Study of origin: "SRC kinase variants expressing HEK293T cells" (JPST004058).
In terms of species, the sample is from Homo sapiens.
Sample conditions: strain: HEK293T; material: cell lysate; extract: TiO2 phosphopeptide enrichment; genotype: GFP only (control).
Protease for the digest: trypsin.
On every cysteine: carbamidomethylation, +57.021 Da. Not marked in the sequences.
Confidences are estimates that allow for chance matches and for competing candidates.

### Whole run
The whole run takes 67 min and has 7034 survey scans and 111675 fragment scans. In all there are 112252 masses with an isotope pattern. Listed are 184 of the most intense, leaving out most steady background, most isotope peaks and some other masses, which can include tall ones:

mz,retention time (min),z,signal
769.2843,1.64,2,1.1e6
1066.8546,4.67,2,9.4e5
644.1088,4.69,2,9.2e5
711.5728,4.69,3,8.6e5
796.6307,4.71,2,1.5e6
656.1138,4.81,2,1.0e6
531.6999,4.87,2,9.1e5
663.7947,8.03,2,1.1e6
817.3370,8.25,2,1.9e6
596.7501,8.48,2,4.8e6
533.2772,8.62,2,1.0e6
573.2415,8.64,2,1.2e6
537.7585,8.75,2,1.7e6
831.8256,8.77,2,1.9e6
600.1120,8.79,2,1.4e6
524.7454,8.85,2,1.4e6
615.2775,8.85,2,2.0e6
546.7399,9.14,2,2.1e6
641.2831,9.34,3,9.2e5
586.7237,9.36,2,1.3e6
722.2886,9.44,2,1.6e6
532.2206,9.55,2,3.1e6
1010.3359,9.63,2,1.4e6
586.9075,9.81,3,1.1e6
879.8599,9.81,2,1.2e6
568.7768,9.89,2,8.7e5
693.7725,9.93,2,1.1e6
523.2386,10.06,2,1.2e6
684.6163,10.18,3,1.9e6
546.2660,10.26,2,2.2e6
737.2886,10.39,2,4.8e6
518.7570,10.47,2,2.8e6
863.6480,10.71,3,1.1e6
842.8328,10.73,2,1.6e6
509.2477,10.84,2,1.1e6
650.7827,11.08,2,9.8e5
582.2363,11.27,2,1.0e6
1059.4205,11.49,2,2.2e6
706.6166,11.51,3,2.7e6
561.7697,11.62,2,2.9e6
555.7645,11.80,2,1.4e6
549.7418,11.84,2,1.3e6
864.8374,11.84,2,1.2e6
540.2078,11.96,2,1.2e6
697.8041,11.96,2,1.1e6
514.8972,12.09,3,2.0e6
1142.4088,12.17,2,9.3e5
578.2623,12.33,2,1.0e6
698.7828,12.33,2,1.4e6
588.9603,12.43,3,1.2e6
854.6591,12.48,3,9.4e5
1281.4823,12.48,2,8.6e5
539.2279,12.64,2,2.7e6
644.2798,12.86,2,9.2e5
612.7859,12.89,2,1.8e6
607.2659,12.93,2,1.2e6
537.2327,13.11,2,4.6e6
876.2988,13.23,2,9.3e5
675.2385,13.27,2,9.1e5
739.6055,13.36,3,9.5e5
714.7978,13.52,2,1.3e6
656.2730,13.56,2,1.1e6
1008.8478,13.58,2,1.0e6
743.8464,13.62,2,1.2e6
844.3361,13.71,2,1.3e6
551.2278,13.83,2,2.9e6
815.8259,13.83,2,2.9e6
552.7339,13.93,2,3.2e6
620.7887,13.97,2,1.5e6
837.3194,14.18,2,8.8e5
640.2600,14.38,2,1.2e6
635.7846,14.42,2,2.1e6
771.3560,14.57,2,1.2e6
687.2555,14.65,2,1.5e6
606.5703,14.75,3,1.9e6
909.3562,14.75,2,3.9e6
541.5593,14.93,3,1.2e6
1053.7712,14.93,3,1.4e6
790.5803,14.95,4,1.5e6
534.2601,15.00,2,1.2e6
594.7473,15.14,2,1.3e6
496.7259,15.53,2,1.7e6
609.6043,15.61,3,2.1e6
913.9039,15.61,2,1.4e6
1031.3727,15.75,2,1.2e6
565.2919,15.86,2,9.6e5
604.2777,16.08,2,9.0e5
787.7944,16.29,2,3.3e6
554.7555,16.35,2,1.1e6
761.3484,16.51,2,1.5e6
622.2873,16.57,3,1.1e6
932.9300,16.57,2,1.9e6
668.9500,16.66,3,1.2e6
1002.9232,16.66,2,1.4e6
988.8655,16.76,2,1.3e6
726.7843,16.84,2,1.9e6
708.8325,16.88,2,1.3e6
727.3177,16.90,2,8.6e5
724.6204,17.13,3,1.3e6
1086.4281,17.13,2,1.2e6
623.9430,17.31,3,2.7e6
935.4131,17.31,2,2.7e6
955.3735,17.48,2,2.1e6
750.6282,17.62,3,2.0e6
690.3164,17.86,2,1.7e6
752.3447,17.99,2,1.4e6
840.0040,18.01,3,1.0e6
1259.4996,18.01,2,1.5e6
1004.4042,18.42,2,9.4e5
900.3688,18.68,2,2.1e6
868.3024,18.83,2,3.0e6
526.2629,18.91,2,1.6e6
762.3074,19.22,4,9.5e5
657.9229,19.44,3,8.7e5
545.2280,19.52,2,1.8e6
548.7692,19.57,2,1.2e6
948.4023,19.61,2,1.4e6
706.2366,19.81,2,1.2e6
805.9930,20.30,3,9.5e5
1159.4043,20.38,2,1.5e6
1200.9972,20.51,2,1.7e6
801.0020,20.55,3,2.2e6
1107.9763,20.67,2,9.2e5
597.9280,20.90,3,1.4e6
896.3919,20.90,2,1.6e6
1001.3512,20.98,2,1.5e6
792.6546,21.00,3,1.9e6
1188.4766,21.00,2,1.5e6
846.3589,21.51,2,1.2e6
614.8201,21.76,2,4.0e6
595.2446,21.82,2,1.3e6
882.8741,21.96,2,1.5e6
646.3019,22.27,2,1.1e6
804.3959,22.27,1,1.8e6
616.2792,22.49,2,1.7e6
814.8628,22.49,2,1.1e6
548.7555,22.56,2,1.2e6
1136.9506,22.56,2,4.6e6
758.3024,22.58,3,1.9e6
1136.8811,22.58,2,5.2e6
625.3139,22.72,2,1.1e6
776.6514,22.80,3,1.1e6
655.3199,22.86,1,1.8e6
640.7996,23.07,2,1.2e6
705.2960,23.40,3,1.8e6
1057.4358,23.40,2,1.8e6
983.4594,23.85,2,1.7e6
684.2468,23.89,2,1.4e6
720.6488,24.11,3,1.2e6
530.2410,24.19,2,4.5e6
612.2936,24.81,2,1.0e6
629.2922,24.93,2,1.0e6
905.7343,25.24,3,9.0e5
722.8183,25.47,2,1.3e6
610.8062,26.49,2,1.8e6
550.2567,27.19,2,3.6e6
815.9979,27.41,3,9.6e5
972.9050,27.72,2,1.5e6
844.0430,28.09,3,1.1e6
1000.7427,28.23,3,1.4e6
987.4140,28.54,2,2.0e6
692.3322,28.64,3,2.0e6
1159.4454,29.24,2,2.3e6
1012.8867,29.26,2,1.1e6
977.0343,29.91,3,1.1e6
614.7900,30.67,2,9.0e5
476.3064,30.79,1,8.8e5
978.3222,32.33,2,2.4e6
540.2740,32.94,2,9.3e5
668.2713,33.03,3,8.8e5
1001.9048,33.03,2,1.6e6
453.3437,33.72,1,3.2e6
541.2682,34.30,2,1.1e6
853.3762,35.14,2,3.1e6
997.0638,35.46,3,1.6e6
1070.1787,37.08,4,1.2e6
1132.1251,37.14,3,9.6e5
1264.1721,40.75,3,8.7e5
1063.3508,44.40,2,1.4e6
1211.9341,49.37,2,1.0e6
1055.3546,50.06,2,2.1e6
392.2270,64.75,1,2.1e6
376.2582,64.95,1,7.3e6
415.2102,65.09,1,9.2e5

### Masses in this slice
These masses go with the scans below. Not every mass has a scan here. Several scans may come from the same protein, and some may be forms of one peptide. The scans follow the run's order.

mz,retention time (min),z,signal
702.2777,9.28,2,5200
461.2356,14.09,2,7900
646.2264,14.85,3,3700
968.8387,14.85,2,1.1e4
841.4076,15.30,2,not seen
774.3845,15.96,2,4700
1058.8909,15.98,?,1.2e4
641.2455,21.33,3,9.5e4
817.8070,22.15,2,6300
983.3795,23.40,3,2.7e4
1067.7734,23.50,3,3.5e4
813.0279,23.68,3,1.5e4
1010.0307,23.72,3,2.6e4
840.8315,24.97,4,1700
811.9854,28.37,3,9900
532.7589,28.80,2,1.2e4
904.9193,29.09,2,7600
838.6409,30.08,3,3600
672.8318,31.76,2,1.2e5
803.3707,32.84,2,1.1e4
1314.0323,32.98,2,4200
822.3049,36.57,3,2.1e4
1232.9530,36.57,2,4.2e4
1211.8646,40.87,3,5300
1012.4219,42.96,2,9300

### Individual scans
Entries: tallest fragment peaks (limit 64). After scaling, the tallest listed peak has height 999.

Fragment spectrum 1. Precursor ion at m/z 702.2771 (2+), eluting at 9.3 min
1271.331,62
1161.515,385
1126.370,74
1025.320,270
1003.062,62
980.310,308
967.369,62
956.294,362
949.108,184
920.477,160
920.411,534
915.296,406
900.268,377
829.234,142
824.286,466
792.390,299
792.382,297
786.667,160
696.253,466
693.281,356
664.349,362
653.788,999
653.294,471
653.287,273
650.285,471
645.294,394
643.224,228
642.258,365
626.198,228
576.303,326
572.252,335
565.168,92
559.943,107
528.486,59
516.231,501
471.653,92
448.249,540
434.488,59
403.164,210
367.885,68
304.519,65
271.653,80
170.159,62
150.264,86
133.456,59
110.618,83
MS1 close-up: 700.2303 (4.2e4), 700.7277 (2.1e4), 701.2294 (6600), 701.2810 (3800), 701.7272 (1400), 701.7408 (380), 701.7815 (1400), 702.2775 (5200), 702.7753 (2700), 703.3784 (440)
Identified fragments: y4 (448.249); y5 +Q (576.303); y7 +ES (792.382); b9 (956.294); y11-H3PO4 (1161.515); b7-H3PO4 (643.224); b10-H2O (1025.320); p-H3PO4^2 (653.287); p-H2O^2 (693.281)
Possible sequences:
1) GSGS(ph)DQESQSVSR, 75%
2) GS(ph)GSDQESQSVSR, 10%
3) another sequence or form, 15%

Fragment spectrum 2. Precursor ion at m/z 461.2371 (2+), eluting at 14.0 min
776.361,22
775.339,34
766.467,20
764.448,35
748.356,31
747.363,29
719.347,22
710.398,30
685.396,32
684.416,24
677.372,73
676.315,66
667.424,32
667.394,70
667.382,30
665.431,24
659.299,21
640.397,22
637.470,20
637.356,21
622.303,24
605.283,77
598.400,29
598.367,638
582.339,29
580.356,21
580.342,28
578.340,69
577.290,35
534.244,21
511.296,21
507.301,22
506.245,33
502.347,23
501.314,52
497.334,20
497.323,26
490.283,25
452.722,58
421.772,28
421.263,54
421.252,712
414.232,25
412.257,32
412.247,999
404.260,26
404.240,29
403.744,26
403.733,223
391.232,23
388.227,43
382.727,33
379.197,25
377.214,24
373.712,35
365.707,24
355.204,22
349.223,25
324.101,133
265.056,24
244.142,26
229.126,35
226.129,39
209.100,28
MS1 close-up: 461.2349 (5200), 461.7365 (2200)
Identified fragments: y4 (388.227); y5 +L (501.314); y6 +P (598.367); b2 +RS(ph) (324.101); b4 +PL (534.244); b5 +A (605.283); b6 +A (676.315); b7 +A (747.363); y2-NH3 (229.126); y7-H3PO4 (667.394); b2-H3PO4 (226.129); b5-H3PO4 (507.301); b6-H3PO4 (578.340); b6-NH3 (659.299); a4 (506.245); p-H3PO4^2 (412.247); p-NH3^2 (452.722); S(ph)P internal (265.056)
Possible sequences:
1) RS(ph)PLAAAR, 99%

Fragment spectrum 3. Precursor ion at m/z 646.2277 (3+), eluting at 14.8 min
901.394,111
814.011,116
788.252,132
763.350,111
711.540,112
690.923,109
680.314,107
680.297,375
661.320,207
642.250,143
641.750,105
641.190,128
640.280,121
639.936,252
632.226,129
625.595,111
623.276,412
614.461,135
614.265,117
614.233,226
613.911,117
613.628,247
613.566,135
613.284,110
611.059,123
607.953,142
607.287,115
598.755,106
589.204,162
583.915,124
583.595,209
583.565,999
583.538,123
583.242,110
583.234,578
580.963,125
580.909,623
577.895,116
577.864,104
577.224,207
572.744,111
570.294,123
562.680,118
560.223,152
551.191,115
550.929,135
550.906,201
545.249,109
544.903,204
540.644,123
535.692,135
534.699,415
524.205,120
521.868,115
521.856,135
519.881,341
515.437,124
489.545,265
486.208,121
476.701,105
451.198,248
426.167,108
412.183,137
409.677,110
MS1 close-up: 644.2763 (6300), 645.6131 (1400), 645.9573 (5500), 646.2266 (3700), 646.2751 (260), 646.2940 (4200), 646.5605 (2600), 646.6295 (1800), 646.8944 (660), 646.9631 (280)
Identified fragments: y7 (763.350); b5 (524.205); b6 +V (623.276); b7 +G (680.297); p-H3PO4^3 (613.566)
Possible sequences:
1) SPHSDVGCS(ph)S(ph)DEDGTVK, 85%
2) another sequence or form, 15%

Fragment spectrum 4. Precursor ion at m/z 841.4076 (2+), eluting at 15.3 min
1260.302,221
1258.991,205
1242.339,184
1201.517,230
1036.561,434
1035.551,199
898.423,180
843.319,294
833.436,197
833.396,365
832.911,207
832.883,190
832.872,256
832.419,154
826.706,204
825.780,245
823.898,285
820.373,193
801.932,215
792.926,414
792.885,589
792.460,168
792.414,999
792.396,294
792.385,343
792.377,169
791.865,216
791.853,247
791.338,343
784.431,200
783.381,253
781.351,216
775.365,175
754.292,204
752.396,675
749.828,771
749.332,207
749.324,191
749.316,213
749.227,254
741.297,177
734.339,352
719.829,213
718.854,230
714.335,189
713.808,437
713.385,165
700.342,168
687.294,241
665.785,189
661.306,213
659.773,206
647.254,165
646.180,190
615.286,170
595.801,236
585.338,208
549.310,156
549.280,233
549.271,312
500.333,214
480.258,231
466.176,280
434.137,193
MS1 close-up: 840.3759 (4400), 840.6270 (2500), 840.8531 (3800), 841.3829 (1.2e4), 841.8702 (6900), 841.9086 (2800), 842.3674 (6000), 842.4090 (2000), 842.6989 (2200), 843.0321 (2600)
Identified fragments: y5 (585.338); y6 +Q (713.385); y9 +PPQ (1035.551); y12^2 +HQS(ph) (734.339); b4 (480.258); b5 +S(ph) (647.254); b12^2 (719.829); b5-H3PO4 (549.280); p-H3PO4^2 (792.414); p-NH3^2 (832.883)
Possible sequences:
1) LTHQS(ph)PPQQNVQPK, 60%
2) another sequence or form, 40%

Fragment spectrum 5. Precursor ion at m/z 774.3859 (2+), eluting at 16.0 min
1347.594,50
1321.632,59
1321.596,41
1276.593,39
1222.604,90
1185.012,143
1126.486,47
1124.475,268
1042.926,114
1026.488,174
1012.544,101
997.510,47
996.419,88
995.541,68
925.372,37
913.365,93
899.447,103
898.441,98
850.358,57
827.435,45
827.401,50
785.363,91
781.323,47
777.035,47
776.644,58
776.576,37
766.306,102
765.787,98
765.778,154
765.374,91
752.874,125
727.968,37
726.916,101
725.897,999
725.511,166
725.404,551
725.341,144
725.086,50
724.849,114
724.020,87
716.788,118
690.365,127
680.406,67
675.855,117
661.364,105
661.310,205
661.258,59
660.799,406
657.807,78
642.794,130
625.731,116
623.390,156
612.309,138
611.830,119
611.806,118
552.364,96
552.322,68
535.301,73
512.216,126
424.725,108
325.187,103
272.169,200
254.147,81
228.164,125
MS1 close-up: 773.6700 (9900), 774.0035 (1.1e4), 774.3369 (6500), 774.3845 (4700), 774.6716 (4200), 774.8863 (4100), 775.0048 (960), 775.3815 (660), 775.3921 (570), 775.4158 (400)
Identified fragments: y2 +PR (272.169); y9 (925.372); y10 +A (996.419); y12 +GA (1124.475); y14^2 +PV (660.799); y15^2 +K (724.849); b7 (623.390); b8 +G (680.406); b12 (1012.544); b14 +PS(ph) (1276.593); y8-H2O (850.358); y9-H3PO4 (827.401); y10-H3PO4 (898.441); y12-H3PO4 (1026.488); y14-H3PO4 (1222.604); y14-H3PO4^2 (611.806); y15-H3PO4^2 (675.855); p-H3PO4^2 (725.404); p-H2O^2 (765.374); PVGA internal (325.187); y14-H3PO4^2 13C (612.309); y10-H3PO4 13C (899.447)
Possible sequences:
1) VKPVGAAGGSSTPS(ph)PR, 95%

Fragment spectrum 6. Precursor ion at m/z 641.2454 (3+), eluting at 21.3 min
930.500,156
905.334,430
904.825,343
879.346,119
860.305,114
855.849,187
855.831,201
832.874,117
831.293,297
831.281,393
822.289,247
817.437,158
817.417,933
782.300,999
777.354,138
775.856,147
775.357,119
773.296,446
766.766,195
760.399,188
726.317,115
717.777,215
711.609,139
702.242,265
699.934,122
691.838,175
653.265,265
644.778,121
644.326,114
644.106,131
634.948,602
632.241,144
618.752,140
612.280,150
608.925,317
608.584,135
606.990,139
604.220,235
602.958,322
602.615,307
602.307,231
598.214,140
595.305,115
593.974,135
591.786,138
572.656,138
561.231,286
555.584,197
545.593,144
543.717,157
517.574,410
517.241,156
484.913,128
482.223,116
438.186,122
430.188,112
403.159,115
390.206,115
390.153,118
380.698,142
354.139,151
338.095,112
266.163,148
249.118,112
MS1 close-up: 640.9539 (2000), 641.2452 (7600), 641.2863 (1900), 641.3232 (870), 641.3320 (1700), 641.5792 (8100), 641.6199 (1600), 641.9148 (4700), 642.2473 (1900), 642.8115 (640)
Identified fragments: y10^2 (561.231); y11^2 +D (618.752); y12^2 +S(ph) (702.242); y14^2 +EE (831.293); y15^2 +F (904.825); b3 +LFE (390.206); b12^2 (766.766); y12-H3PO4^2 (653.265); y14-H3PO4^2 (782.300); y14-H2O^2 (822.289); y15-H3PO4^2 (855.831); b12-H3PO4^2 (717.777); p-H3PO4^3 (608.584); y15^2 13C (905.334)
Possible sequences:
1) LFEES(ph)DDKEDEDADGK, 90%

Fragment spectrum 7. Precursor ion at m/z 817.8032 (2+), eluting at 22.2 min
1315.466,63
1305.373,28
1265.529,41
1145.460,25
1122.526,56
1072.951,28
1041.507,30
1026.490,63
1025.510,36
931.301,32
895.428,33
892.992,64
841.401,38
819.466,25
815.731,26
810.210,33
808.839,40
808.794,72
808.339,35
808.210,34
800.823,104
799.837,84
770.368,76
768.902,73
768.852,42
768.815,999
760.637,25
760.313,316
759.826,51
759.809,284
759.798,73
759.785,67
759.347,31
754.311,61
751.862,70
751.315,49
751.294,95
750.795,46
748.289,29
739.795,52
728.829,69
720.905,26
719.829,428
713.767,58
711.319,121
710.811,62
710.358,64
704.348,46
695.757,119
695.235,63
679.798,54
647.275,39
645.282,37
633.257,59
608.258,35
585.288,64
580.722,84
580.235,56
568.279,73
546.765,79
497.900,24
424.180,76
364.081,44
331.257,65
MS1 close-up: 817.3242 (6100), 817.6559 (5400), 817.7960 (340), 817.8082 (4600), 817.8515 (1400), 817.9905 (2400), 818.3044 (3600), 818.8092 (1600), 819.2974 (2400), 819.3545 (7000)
Identified fragments: y6 (704.348); y7 +H (841.401); y11 (1265.529); b13-H3PO4^2 (695.757); p-H3PO4^2 (768.815); p-H2O^2 (808.794)
Possible sequences:
1) S(ph)SDGSLS(ph)HEEDLAK, 30%
2) S(ph)SDGS(ph)LSHEEDLAK, 30%
3) S(ph)S(ph)DGSLSHEEDLAK, 15%
4) SS(ph)DGS(ph)LSHEEDLAK, 10%
5) another sequence or form, 15%

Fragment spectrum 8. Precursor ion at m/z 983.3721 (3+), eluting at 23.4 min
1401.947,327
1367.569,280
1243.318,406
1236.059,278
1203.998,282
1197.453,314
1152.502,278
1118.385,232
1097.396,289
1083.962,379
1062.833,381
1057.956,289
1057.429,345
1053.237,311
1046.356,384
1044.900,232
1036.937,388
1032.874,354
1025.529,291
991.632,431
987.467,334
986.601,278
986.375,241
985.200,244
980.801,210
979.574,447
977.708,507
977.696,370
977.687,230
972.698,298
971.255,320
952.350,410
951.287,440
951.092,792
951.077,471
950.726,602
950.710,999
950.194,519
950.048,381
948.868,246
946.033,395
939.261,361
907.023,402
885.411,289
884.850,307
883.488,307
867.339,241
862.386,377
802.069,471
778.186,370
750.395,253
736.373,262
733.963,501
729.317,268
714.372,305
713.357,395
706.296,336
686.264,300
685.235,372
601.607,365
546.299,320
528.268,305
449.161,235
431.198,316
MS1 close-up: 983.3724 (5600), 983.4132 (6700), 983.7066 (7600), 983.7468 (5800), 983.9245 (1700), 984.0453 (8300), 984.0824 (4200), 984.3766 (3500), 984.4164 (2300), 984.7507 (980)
Identified fragments: y6 (713.357); y15^2 (884.850); y16^2 +Q (948.868); b6 (685.235); b19^2 (1118.385); b8-H3PO4 (867.339); p-H3PO4^3 (950.710); p-NH3^3 (977.696)
Possible sequences:
1) DDSTHES(ph)LSQES(ph)ESEEDGIHVDSQK, 20%
2) DDSTHES(ph)LSQESES(ph)EEDGIHVDSQK, 20%
3) DDSTHESLS(ph)QES(ph)ESEEDGIHVDSQK, 5%
4) another sequence or form, 55%

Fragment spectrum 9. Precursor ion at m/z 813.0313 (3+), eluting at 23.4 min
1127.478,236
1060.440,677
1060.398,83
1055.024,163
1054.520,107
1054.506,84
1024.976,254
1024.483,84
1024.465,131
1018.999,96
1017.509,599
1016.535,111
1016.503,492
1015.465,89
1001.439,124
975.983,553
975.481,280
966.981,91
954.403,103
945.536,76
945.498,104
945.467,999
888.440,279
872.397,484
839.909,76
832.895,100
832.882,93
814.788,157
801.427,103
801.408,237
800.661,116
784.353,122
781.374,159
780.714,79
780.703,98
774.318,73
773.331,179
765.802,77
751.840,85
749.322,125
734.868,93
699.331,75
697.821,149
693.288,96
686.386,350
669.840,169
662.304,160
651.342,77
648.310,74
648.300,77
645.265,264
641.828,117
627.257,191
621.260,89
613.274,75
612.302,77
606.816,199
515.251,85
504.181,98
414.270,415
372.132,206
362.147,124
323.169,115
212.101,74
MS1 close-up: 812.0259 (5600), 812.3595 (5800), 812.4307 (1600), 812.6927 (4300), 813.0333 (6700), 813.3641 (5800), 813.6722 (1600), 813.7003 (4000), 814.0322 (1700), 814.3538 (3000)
Identified fragments: y4 (414.270); y7 +GSQ (686.386); y8 +D (801.408); y9 +S (888.440); y10 +G (945.467); y11 +A (1016.503); y13^2 +PV (606.816); y17^2 (832.882); y21^2 (1024.465); b7 (645.265); b8 +Q (773.331); b9 +V (872.397); b10 +E (1001.439); y15-H3PO4^2 (669.840); y21-H3PO4^2 (975.481); y21-H2O^2 (1015.465); y22-H3PO4^2 (1018.999); y23-H3PO4^2 (1054.520); b4-H2O (372.132); b7-H2O (627.257); b12-H3PO4 (1127.478); PSAQVE internal (612.302); y21-H3PO4^2 13C (975.983); y11 13C (1017.509); y23-H3PO4^2 13C (1055.024)
Possible sequences:
1) ACASPSAQVEGS(ph)PVAGSDGSQPAVK, 99%

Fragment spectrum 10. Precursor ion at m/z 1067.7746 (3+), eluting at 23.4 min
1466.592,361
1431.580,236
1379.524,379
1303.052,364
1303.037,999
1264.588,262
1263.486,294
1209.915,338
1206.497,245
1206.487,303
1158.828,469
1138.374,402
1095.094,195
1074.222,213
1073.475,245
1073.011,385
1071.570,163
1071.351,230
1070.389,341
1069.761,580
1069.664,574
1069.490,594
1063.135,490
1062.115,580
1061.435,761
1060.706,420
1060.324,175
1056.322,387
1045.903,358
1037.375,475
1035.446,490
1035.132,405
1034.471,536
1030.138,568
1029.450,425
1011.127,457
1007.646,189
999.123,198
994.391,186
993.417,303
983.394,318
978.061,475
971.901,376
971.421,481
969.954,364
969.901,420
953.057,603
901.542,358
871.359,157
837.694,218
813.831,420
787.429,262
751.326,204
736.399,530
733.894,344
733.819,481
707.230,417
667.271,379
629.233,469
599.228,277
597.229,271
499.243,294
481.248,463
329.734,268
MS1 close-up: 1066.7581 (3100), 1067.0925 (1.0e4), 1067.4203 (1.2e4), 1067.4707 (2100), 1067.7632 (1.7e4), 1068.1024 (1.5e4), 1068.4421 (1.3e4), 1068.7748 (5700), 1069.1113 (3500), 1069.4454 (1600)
Identified fragments: y5 (629.233); y8 +PQE (983.394); y12^2 (733.819); y13^2 +C (813.831); y16^2 +PSQ (969.901); y22^2 (1303.037); b6 (597.229); b12 (1263.486); b6-H3PO4 (499.243); p-H3PO4^3 (1035.132); p-NH3^3 (1062.115)
Possible sequences:
1) SLAASS(ph)PPPCSQPSQCPEEKPQESS(ph)PMK, 25%
2) S(ph)LAASSPPPCSQPSQCPEEKPQESS(ph)PMK, 15%
3) SLAASS(ph)PPPCSQPSQCPEEKPQES(ph)SPMK, 5%
4) SLAAS(ph)SPPPCSQPSQCPEEKPQESS(ph)PMK, 5%
5) another sequence or form, 50%

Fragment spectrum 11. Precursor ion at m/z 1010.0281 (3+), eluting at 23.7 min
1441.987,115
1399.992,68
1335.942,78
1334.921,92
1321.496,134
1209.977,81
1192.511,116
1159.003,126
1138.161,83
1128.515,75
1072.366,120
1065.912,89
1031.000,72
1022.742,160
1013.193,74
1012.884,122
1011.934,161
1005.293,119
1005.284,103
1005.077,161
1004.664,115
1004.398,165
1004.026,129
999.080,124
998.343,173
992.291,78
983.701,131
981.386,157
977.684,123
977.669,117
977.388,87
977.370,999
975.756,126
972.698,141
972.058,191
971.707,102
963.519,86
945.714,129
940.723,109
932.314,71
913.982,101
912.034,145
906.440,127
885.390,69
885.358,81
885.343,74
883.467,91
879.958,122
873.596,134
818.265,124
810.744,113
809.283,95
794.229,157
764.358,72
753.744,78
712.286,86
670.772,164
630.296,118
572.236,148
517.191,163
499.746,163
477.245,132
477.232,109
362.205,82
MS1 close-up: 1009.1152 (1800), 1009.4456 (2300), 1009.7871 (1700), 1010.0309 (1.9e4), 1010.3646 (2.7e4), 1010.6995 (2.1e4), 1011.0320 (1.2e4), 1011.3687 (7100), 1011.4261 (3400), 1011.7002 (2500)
Identified fragments: y3 +SQK (362.205); y4 +D (477.232); y8 (883.467); y9^2 +D (499.746); y12^2 +S(ph)EE (712.286); y17^2 (1072.366); b8 (885.358); p-H3PO4^3 (977.370); p-H2O^3 (1004.026)
Possible sequences:
1) DDSTHESLS(ph)QES(ph)ES(ph)EEDGIHVDSQK, 55%
2) another sequence or form, 45%

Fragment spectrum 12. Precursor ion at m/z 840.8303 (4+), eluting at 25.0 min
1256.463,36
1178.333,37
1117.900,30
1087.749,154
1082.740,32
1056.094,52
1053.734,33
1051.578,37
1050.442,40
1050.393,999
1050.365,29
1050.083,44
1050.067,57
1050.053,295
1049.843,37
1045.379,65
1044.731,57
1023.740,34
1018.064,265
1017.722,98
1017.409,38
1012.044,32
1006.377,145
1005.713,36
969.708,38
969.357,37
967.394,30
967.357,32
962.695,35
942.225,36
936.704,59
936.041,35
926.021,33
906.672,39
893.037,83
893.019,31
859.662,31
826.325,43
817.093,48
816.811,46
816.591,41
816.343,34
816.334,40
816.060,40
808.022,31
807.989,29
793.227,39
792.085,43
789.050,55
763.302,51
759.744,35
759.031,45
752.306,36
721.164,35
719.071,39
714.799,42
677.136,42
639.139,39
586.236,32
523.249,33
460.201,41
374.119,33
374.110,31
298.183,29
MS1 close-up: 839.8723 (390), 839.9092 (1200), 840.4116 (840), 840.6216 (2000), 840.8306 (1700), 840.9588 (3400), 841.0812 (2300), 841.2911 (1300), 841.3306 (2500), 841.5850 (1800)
Identified fragments: y9^2 (586.236); y11^2 +EK (714.799); y21^3 (906.672); y24^4 +EEG (759.031); y25^3 +D (1050.053); y26^3 +L (1087.749); y26^4 (816.060); b21^3 (859.662); p-H3PO4^4 (816.334); p-H3PO4^4 13C (816.591)
Possible sequences:
1) VLDEEGSEREFDEDS(ph)DEKEEEEDTYEK, 20%
2) VLDEEGS(ph)EREFDEDSDEKEEEEDTYEK, 20%
3) VLDEEGSEREFDEDSDEKEEEEDT(ph)YEK, 15%
4) VLDEEGSEREFDEDSDEKEEEEDTY(ph)EK, 5%
5) another sequence or form, 40%

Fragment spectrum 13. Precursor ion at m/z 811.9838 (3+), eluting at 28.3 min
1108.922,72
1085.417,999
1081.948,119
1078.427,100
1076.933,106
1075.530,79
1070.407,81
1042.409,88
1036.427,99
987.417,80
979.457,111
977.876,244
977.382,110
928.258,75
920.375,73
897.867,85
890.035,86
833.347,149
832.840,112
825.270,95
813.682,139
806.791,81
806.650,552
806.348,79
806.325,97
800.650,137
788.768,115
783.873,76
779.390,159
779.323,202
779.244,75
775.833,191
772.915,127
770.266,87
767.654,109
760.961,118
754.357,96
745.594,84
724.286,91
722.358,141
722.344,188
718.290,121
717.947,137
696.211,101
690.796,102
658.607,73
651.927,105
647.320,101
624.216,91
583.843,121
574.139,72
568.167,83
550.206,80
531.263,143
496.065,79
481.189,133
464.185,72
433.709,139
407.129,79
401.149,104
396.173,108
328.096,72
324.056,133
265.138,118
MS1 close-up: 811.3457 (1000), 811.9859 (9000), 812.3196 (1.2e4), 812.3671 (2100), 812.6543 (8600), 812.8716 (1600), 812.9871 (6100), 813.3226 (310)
Identified fragments: y5 (722.344); y8^2 +PEI (531.263); y13^2 (832.840); y15^2 +CE (977.382); y17^2 +SE (1085.417); b4 (481.189); b6 +CE (770.266); y17-H3PO4^2 (1036.427); p-H3PO4^3 (779.323); y13^2 13C (833.347); y15^2 13C (977.876)
Possible sequences:
1) TYSECEDGTYS(ph)PEISWHHR, 60%
2) TYSECEDGTY(ph)SPEISWHHR, 25%
3) another sequence or form, 15%

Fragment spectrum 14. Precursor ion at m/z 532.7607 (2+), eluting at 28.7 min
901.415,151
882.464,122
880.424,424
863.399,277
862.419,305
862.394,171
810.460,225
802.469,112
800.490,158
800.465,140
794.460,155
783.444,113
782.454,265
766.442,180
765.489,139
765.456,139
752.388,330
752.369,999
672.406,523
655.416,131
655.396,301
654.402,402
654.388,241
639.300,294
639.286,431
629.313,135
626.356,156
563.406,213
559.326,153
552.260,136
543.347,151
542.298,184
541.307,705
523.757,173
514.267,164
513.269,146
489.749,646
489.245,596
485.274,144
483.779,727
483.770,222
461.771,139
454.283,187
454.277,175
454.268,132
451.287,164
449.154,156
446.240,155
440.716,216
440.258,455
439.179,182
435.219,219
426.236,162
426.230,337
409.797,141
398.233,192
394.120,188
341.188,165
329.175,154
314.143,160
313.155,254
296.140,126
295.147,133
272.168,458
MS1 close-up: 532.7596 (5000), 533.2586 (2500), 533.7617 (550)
Identified fragments: y2 +PR (272.168); y4 +LS(ph) (552.260); y5 +S (639.286); y6 +L (752.369); y7 +Q (880.424); y7^2 (440.716); y8^2 +P (489.245); b3 +SPQ (313.155); b4 +L (426.236); b5 +S (513.269); b6 +L (626.356); y3-H3PO4 (341.188); y4-H3PO4 (454.277); y5-H3PO4 (541.307); y6-H3PO4 (654.388); y7-H3PO4 (782.454); y7-H2O (862.419); y7-NH3 (863.399); y8-H3PO4^2 (440.258); a5 (485.274); p-H3PO4^2 (483.770); p-H2O^2 (523.757); y8^2 13C (489.749)
Possible sequences:
1) SPQLSLS(ph)PR, 99%

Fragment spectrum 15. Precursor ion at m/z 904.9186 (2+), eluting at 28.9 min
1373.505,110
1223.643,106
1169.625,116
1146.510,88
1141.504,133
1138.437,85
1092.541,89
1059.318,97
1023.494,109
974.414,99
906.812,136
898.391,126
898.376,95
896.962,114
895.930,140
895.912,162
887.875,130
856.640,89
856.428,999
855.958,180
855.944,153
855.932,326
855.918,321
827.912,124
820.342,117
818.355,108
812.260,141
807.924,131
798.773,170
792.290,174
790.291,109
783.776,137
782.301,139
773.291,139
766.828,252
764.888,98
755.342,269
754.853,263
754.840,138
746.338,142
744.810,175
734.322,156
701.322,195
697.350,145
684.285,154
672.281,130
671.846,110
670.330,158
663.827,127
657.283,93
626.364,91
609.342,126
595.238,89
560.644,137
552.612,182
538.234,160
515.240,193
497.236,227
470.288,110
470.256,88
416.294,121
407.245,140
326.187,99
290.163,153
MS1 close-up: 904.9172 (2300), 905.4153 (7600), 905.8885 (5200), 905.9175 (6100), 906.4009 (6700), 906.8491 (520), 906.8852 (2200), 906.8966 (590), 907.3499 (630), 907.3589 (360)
Identified fragments: y4 (470.256); y5 +R (626.364); y11^2 (671.846); y13^2 +GE (764.888); y5-NH3 (609.342); b5-H3PO4 (497.236); p-H3PO4^2 (855.932); p-H2O^2 (895.912)
Possible sequences:
1) S(ph)LGEQDQMTLRPPEK, 85%
2) another sequence or form, 15%

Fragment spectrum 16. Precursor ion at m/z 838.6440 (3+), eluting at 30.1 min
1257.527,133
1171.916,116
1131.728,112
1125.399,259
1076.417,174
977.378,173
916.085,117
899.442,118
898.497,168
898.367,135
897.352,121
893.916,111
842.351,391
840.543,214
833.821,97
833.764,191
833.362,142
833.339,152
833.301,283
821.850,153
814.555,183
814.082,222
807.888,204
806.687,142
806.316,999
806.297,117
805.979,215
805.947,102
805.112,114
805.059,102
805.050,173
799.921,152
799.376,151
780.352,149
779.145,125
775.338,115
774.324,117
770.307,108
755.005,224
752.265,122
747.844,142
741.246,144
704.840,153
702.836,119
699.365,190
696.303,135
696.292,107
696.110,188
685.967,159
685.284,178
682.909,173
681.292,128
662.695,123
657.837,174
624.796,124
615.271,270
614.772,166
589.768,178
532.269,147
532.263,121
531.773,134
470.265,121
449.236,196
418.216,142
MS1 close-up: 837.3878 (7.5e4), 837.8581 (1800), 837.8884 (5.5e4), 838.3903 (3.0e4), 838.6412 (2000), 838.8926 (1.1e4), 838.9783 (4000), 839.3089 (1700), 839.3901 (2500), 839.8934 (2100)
Identified fragments: y3 +HHR (449.236); y6^2 +ISW (418.216); y10^2 (696.303); y12^2 +GT (775.338); y14^2 +ED (897.352); y15^2 +C (977.378); y17^2 +S(ph)E (1125.399); y17-H3PO4^2 (1076.417); b6-H3PO4 (752.265); p-H3PO4^3 (805.979)
Possible sequences:
1) TYS(ph)ECEDGTY(ph)SPEISWHHR, 45%
2) TYS(ph)ECEDGTYS(ph)PEISWHHR, 30%
3) TYS(ph)ECEDGTYSPEIS(ph)WHHR, 5%
4) another sequence or form, 20%

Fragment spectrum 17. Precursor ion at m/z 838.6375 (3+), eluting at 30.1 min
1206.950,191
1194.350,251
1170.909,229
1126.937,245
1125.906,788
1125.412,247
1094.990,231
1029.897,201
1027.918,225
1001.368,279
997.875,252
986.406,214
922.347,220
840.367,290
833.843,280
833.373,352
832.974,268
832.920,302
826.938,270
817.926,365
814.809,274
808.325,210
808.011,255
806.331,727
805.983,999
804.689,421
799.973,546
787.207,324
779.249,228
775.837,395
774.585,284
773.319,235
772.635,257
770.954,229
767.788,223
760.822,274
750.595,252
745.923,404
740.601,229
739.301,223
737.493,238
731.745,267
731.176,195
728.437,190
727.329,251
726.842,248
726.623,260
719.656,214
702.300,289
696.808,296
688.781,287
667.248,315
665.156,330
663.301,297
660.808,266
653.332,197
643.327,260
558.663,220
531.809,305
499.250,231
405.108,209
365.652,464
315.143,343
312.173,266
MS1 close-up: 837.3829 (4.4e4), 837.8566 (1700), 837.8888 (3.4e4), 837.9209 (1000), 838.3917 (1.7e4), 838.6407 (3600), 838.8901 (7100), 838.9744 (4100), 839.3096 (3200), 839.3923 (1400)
Identified fragments: y2 +HR (312.173); y17^2 (1125.412); y18^2 +Y (1206.950); p-H3PO4^3 (805.983); p-NH3^3 (832.974)
Possible sequences:
1) TYSECEDGTYS(ph)PEIS(ph)WHHR, 15%
2) TYSECEDGTY(ph)SPEIS(ph)WHHR, 15%
3) TYSECEDGTY(ph)S(ph)PEISWHHR, 10%
4) another sequence or form, 60%

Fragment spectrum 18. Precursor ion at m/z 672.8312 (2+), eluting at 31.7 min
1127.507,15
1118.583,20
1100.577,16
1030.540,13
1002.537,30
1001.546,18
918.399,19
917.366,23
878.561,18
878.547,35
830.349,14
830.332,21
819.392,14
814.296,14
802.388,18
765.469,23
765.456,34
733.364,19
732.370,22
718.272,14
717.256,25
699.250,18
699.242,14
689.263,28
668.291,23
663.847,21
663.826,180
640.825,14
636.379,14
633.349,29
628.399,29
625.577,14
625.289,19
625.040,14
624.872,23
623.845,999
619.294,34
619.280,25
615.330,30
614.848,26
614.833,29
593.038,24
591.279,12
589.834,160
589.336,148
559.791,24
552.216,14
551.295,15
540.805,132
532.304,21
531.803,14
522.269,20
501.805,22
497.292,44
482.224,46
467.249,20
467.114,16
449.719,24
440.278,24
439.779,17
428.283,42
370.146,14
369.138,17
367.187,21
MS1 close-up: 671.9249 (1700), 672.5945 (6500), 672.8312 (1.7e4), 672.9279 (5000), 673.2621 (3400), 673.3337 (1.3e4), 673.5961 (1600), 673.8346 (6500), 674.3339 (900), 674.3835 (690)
Identified fragments: y4 (428.283); y6 +IS (628.399); y7 +H (765.456); y8 +L (878.547); y8^2 (439.779); y9^2 +D (497.292); y10^2 +S (540.805); y11^2 +P (589.336); b4 (467.114); b6 +LH (717.256); b7 +I (830.349); b8 +S (917.366); b10 +PL (1127.507); y10-H2O^2 (531.803); b4-H3PO4 (369.138); b5-H3PO4 (482.224); b6-H3PO4 (619.280); b6-H2O (699.250); b7-H3PO4 (732.370); b8-H3PO4 (819.392); b11-H3PO4 (1100.577); a6 (689.263); p-H3PO4^2 (623.845); p-H2O^2 (663.826); y11^2 13C (589.834)
Possible sequences:
1) S(ph)PSDLHISPLAK, 98%

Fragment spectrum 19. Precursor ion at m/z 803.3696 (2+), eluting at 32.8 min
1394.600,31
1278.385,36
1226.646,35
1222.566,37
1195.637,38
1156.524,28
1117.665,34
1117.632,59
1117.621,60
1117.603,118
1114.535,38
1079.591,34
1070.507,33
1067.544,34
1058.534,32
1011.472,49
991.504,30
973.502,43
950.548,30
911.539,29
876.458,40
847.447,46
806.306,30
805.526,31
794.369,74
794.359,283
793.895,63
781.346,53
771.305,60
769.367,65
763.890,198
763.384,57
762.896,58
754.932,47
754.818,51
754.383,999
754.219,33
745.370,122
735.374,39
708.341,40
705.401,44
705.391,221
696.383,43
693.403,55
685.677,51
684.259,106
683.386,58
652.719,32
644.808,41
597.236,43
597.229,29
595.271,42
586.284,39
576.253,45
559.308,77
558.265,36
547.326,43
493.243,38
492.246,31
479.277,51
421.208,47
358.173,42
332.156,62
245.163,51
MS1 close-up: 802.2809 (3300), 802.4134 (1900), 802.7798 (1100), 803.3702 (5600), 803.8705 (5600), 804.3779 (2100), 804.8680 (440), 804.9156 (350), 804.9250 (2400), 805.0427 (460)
Identified fragments: y5 (597.229); y6 +S (684.259); y9 +LTI (1011.472); b6 (708.341); y6-H3PO4 (586.284); b9-H3PO4 (911.539); b9-H2O (991.504); p-H3PO4^2 (754.383); p-H2O^2 (794.359)
Possible sequences:
1) RGS(ph)LTLTISGES(ph)PK, 60%
2) RGSLT(ph)LTISGES(ph)PK, 25%
3) another sequence or form, 15%

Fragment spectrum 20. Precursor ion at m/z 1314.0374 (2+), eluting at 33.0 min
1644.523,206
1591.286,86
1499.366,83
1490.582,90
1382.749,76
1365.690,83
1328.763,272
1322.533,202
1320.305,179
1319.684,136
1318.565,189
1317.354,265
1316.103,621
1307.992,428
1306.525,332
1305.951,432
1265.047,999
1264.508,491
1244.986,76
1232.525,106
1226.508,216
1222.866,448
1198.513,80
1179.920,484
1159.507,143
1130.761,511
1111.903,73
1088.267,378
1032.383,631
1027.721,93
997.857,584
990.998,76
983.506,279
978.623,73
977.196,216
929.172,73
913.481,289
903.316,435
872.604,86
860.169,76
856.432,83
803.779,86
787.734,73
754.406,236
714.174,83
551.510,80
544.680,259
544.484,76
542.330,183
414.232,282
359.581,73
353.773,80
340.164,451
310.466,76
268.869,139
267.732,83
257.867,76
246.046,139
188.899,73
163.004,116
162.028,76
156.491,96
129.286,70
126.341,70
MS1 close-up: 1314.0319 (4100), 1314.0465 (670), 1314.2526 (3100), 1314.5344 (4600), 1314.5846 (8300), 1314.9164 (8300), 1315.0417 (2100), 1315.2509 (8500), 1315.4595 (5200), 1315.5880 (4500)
Identified fragments: y5 (542.330); y7 +PD (754.406); p-H3PO4^2 (1265.047)
Possible sequences:
1) WATDQEDCSDQDLAGT(ph)PDLGPQK, 35%
2) WATDQEDCS(ph)DQDLAGTPDLGPQK, 20%
3) another sequence or form, 45%

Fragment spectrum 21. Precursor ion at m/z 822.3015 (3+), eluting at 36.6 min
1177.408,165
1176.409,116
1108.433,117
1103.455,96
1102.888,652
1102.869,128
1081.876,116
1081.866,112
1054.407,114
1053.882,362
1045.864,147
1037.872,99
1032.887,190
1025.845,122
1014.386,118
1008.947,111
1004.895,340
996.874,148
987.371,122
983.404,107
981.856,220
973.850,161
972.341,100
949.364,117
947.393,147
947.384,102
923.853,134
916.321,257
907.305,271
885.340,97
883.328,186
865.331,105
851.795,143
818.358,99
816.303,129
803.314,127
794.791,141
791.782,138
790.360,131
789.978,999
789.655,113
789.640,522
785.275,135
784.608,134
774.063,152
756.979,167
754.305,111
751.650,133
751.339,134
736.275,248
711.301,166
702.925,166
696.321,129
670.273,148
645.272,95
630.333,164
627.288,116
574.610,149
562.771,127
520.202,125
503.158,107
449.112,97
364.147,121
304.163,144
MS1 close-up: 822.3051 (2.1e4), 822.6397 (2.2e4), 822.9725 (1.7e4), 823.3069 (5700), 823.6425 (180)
Identified fragments: y2 +ER (304.163); y6 (736.275); y7 +F (883.328); y9^2 +KL (562.771); y10^2 +E (627.288); y13^2 +DS(ph)S(ph) (851.795); y14^2 +E (916.321); y17^2 +DEE (1102.869); y18^2 +F (1176.409); y18^3 (784.608); b12^2 (791.782); b13^2 +F (865.331); y12-H2O^2 (785.275); y14-H2O^2 (907.305); y15-NH3^2 (972.341); y17-H3PO4^2 (1053.882); p-H3PO4^3 (789.640); p-H2O^3 (816.303); p-H3PO4^3 13C (789.978)
Possible sequences:
1) LFDEEEDS(ph)S(ph)EKLFDDSDER, 98%

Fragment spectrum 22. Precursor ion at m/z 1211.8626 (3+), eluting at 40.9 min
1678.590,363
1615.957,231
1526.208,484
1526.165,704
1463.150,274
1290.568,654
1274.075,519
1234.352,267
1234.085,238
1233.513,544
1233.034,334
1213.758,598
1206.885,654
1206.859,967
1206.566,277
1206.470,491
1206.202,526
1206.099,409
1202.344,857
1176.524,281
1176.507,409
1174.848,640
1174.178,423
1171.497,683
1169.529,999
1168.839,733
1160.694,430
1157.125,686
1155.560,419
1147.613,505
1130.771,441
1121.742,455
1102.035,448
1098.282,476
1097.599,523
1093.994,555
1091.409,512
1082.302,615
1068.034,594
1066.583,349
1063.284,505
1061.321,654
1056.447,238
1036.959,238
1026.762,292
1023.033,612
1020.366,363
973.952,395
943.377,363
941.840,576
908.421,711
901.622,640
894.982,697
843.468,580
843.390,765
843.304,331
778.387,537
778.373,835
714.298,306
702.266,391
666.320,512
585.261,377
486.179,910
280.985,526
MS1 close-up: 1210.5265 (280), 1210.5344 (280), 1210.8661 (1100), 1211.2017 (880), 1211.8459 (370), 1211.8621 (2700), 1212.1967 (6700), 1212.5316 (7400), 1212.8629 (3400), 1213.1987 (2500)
Identified fragments: y14^2 (778.373); y19^2 (1093.994); y21^2 +DY (1233.034); y30^3 (1174.178); b4 (486.179); b5 +V (585.261); b6 +E (714.298); b8 +ND (943.377); b9 +L (1056.447); b10 +L (1169.529); p-NH3^3 (1206.202)
Possible sequences:
1) (ac)-AEQDVENDLLDYDEEEEPQAPQEST(ph)PAPPKK, 40%
2) (ac)-AEQDVENDLLDYDEEEEPQAPQES(ph)TPAPPKK, 40%
3) (ac)-AEQDVENDLLDY(ph)DEEEEPQAPQESTPAPPKK, 10%

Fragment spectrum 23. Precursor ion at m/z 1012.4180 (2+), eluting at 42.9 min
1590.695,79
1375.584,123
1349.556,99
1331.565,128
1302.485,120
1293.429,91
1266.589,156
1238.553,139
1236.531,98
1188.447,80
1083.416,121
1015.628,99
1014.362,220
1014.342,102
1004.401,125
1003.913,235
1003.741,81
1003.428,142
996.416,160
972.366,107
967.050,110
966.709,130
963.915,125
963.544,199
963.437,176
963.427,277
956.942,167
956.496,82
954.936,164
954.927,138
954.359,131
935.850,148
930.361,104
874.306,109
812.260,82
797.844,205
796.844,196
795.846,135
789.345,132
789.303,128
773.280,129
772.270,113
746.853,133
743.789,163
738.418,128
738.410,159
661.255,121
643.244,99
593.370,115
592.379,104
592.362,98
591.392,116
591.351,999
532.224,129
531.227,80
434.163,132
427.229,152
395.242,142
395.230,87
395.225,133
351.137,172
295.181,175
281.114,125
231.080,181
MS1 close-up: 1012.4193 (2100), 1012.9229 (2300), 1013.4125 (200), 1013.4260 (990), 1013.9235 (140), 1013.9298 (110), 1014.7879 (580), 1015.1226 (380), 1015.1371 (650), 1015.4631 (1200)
Identified fragments: y3 +TFK (395.230); y5 +PV (591.351); y6 +F (738.418); y13 (1590.695); y13^2 (795.846); b4 (434.163); b5 +P (531.227); b7 +EE (789.303); y11-H3PO4 (1266.589); y13-H3PO4^2 (746.853); b6-NH3 (643.244); b7-NH3 (772.270); b9-H3PO4 (972.366); b11-H3PO4 (1188.447); p-H3PO4^2 (963.427); p-H2O^2 (1003.428); p-NH3^2 (1003.913)
Possible sequences:
1) GFDNPEENS(ph)SEFPVTFK, 60%
2) GFDNPEENSS(ph)EFPVTFK, 40%

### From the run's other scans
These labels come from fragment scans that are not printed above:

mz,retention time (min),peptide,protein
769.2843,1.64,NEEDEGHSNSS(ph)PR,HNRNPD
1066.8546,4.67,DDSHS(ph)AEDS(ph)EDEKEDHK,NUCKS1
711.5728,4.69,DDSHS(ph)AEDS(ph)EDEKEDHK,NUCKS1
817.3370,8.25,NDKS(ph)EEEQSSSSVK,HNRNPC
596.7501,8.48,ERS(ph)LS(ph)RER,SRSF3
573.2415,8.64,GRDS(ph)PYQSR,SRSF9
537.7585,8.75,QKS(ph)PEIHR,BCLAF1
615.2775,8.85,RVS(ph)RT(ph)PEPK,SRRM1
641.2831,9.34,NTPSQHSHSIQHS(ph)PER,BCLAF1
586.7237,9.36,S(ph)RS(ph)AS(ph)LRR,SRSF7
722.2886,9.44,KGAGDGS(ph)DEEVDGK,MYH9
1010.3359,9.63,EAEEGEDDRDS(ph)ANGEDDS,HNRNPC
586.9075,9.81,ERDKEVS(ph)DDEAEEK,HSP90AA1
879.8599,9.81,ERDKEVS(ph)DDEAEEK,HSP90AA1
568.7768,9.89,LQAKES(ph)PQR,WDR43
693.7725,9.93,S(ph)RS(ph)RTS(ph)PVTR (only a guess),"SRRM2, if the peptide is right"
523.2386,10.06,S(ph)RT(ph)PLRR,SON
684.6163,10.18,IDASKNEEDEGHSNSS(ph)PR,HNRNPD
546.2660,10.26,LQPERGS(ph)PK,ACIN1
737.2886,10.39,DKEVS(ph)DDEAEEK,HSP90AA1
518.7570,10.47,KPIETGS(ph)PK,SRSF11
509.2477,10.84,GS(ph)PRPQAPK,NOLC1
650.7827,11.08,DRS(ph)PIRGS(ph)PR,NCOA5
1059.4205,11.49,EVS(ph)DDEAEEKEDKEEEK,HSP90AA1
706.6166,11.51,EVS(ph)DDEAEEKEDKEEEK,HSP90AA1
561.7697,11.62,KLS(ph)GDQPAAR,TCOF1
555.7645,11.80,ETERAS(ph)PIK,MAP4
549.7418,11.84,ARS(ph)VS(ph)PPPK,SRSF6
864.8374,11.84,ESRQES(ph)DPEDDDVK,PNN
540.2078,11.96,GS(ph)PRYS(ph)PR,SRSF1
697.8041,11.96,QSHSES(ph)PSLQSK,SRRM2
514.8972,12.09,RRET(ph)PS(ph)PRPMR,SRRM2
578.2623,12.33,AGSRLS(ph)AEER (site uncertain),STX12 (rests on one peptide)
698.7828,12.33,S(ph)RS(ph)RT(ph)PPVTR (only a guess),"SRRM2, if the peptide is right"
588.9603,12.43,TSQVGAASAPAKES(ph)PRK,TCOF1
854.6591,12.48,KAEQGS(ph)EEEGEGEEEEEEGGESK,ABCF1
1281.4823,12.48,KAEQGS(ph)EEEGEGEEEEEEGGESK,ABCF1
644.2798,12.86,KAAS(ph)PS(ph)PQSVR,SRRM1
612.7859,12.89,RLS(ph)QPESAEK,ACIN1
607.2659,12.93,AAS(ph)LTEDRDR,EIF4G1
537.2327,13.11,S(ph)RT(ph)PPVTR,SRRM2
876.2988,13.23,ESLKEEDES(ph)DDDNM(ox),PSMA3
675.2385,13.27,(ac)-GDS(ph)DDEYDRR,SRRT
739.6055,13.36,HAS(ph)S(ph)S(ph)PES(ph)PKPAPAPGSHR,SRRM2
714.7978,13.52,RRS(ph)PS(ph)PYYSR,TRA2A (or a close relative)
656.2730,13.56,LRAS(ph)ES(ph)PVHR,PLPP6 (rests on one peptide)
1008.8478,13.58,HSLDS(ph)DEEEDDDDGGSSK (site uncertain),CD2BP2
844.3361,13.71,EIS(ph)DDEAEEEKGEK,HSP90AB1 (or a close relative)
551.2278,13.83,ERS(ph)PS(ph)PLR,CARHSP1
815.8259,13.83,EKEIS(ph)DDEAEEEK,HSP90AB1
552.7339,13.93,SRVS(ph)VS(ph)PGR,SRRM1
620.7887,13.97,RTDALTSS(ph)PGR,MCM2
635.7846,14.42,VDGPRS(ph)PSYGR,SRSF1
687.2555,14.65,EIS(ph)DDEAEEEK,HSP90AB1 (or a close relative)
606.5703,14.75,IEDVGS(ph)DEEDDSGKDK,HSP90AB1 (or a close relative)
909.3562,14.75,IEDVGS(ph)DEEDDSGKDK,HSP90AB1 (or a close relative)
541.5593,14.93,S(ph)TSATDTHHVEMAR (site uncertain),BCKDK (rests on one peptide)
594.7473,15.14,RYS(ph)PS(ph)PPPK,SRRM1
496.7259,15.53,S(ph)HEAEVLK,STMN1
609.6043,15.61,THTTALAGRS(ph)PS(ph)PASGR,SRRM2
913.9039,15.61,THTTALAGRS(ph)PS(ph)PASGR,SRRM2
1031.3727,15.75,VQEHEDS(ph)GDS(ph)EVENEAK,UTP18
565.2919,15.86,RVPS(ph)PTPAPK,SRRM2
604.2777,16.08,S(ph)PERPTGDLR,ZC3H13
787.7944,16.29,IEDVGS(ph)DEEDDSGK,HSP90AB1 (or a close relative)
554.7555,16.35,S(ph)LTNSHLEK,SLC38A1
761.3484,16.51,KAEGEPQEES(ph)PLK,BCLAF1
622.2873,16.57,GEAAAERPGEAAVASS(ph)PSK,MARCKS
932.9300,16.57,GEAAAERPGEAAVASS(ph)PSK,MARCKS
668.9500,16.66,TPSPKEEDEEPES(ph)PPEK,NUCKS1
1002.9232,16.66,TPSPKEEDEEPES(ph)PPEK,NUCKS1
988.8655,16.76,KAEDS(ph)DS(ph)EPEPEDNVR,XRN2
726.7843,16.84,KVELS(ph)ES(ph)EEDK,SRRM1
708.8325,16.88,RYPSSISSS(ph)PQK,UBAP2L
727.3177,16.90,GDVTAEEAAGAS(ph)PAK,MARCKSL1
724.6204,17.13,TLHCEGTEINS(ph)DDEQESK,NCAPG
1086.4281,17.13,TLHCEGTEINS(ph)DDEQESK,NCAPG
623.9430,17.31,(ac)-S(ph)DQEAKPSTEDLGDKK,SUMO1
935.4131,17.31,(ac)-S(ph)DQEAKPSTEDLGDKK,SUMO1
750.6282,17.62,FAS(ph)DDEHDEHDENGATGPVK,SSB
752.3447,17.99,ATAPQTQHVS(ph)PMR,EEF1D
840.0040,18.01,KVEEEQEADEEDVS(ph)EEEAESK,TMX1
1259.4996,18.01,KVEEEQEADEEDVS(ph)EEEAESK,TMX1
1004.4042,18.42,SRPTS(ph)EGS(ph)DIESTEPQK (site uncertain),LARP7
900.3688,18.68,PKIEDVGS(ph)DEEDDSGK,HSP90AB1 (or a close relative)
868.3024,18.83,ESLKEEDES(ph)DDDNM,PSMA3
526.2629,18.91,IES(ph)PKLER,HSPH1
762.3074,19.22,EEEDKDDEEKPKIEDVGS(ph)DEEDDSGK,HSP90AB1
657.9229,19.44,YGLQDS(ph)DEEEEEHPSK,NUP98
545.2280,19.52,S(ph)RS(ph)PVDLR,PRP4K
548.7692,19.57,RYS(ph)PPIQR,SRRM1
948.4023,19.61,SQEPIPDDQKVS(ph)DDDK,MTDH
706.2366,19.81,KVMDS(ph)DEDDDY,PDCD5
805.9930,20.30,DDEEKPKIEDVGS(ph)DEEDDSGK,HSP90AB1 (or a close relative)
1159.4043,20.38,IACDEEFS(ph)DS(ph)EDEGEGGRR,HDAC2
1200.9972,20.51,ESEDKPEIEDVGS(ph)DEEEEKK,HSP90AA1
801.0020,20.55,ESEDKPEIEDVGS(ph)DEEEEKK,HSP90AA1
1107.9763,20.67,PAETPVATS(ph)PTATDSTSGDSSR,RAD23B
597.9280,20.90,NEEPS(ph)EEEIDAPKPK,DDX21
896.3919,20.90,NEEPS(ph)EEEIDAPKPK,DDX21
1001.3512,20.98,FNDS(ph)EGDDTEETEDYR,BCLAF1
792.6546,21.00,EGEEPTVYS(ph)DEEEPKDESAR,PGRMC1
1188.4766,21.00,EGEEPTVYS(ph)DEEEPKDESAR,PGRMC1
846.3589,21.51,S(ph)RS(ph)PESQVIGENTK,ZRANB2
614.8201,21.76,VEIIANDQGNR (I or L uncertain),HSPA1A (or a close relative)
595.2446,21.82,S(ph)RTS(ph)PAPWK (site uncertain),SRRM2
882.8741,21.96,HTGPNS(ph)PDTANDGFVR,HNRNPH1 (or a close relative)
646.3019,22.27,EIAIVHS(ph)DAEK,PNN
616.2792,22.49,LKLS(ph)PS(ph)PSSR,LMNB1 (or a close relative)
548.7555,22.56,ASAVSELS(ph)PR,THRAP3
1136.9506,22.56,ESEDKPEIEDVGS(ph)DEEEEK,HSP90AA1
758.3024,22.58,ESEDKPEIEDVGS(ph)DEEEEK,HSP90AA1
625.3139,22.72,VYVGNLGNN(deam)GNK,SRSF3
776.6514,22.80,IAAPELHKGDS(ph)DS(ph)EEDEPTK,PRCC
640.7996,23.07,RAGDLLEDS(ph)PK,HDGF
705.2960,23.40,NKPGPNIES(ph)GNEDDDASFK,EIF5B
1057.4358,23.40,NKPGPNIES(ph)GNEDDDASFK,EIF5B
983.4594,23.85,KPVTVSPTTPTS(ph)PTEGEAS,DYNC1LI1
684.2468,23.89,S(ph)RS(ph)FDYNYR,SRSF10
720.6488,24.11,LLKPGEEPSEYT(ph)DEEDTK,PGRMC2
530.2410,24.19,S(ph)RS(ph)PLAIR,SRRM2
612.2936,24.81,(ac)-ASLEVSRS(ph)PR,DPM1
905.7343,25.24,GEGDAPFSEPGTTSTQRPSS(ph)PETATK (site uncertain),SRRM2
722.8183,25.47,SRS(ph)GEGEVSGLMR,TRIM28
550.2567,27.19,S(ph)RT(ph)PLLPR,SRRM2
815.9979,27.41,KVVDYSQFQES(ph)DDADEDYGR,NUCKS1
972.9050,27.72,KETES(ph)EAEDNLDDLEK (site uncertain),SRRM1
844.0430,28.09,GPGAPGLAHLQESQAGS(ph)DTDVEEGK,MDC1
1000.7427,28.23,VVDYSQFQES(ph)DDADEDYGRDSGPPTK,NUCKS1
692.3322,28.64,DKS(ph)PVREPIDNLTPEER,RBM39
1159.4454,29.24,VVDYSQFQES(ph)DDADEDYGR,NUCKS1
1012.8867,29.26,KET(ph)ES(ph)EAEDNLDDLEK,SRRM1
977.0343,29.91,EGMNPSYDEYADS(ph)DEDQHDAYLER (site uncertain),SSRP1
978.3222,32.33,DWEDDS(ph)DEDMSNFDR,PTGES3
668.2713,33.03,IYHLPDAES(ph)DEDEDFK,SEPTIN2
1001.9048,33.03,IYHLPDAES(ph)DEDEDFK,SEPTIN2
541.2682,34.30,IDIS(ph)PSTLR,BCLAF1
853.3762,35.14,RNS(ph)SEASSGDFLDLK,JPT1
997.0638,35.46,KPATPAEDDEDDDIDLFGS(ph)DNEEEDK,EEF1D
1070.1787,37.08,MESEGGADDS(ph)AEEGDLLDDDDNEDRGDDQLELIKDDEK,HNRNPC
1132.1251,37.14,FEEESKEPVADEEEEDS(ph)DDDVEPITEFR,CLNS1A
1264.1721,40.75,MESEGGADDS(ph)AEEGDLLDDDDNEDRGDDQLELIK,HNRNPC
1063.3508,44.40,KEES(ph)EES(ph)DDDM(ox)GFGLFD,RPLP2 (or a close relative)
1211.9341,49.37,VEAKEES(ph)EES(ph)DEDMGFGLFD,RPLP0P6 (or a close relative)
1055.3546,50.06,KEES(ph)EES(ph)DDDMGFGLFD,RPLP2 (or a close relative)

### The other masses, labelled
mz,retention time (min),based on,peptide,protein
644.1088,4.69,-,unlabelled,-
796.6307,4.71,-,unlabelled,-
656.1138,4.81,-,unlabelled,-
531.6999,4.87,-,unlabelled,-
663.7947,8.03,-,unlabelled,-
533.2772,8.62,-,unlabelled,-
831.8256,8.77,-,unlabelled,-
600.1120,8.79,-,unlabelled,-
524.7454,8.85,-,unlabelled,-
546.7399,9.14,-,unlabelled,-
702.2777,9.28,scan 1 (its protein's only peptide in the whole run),GSGS(ph)DQESQSVSR (site uncertain),ZNF536 (rests on one peptide)
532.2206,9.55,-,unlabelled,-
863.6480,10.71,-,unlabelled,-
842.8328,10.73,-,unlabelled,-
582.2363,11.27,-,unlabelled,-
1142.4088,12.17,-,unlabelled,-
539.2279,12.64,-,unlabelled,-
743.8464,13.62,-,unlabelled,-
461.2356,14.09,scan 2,RS(ph)PLAAAR,KLRG2
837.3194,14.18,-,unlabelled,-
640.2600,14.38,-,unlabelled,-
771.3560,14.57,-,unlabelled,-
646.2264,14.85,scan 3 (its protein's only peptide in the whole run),SPHSDVGCS(ph)S(ph)DEDGTVK,ROR1 (rests on one peptide)
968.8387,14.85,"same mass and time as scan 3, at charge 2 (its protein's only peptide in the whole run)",SPHSDVGCS(ph)S(ph)DEDGTVK,ROR1 (rests on one peptide)
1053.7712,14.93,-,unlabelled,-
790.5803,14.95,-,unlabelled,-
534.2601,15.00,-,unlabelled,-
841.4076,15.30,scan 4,LTHQS(ph)PPQQNVQPK (uncertain),"BRD4, if the peptide is right"
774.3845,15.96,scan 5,VKPVGAAGGSSTPS(ph)PR,KLRG2
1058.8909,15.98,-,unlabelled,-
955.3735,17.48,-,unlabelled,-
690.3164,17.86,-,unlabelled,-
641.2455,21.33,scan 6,LFEES(ph)DDKEDEDADGK,HTATSF1
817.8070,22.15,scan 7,S(ph)SDGSLS(ph)HEEDLAK (only a guess),"PPFIA1, if the peptide is right"
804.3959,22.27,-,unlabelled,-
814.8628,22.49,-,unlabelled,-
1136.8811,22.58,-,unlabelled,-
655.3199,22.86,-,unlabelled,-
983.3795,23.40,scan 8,DDSTHES(ph)LSQES(ph)ESEEDGIHVDSQK (only a guess),"RPAP3, if the peptide is right"
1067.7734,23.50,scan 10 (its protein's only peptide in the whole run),SLAASS(ph)PPPCSQPSQCPEEKPQESS(ph)PMK (only a guess),"TSEN54, if the peptide is right (rests on one peptide)"
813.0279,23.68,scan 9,ACASPSAQVEGS(ph)PVAGSDGSQPAVK,LRWD1
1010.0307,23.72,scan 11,DDSTHESLS(ph)QES(ph)ES(ph)EEDGIHVDSQK (uncertain),"RPAP3, if the peptide is right"
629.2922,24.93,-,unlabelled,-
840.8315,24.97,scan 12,VLDEEGSEREFDEDS(ph)DEKEEEEDTYEK (only a guess),"HTATSF1, if the peptide is right"
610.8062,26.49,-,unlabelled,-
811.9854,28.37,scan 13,TYSECEDGTYS(ph)PEISWHHR (site uncertain),PTDSS1
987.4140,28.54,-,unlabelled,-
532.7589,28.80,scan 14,SPQLSLS(ph)PR,WIZ
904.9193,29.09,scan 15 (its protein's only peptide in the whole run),S(ph)LGEQDQMTLRPPEK,NES (rests on one peptide)
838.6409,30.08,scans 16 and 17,TYS(ph)ECEDGTY(ph)SPEISWHHR (only a guess),"PTDSS1, if the peptide is right"
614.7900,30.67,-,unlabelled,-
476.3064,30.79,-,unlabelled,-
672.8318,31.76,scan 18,S(ph)PSDLHISPLAK,WIZ
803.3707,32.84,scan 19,RGS(ph)LTLTISGES(ph)PK (site uncertain),FAM83H
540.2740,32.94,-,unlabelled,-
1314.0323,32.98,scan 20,WATDQEDCSDQDLAGT(ph)PDLGPQK (only a guess),"COBL, if the peptide is right"
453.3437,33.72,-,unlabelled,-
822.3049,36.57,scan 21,LFDEEEDS(ph)S(ph)EKLFDDSDER,HTATSF1
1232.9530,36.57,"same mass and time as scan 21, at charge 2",LFDEEEDS(ph)S(ph)EKLFDDSDER,HTATSF1
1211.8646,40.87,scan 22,(ac)-AEQDVENDLLDYDEEEEPQAPQEST(ph)PAPPKK (site uncertain),DDX39A
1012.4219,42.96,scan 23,GFDNPEENS(ph)SEFPVTFK (site uncertain),MGA
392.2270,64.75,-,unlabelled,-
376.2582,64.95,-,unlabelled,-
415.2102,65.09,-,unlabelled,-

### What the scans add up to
- Scans 2 and 5: 2 peptides of Killer cell lectin-like receptor subfamily G member 2 (KLRG2, A4D1S0). These scans cover residues 130-145 and 185-192 of its 409 residues.
- Scans 6 and 21: 2 peptides of 17S U2 SnRNP complex component HTATSF1 (HTATSF1, O43719). These scans cover residues 672-687 and 706-724 of its 755 residues. Scan 12 may belong here too.
- Scans 14 and 18: 2 peptides of Protein Wiz (WIZ, O95785). These scans cover residues 1006-1014 and 1127-1138 of its 1651 residues.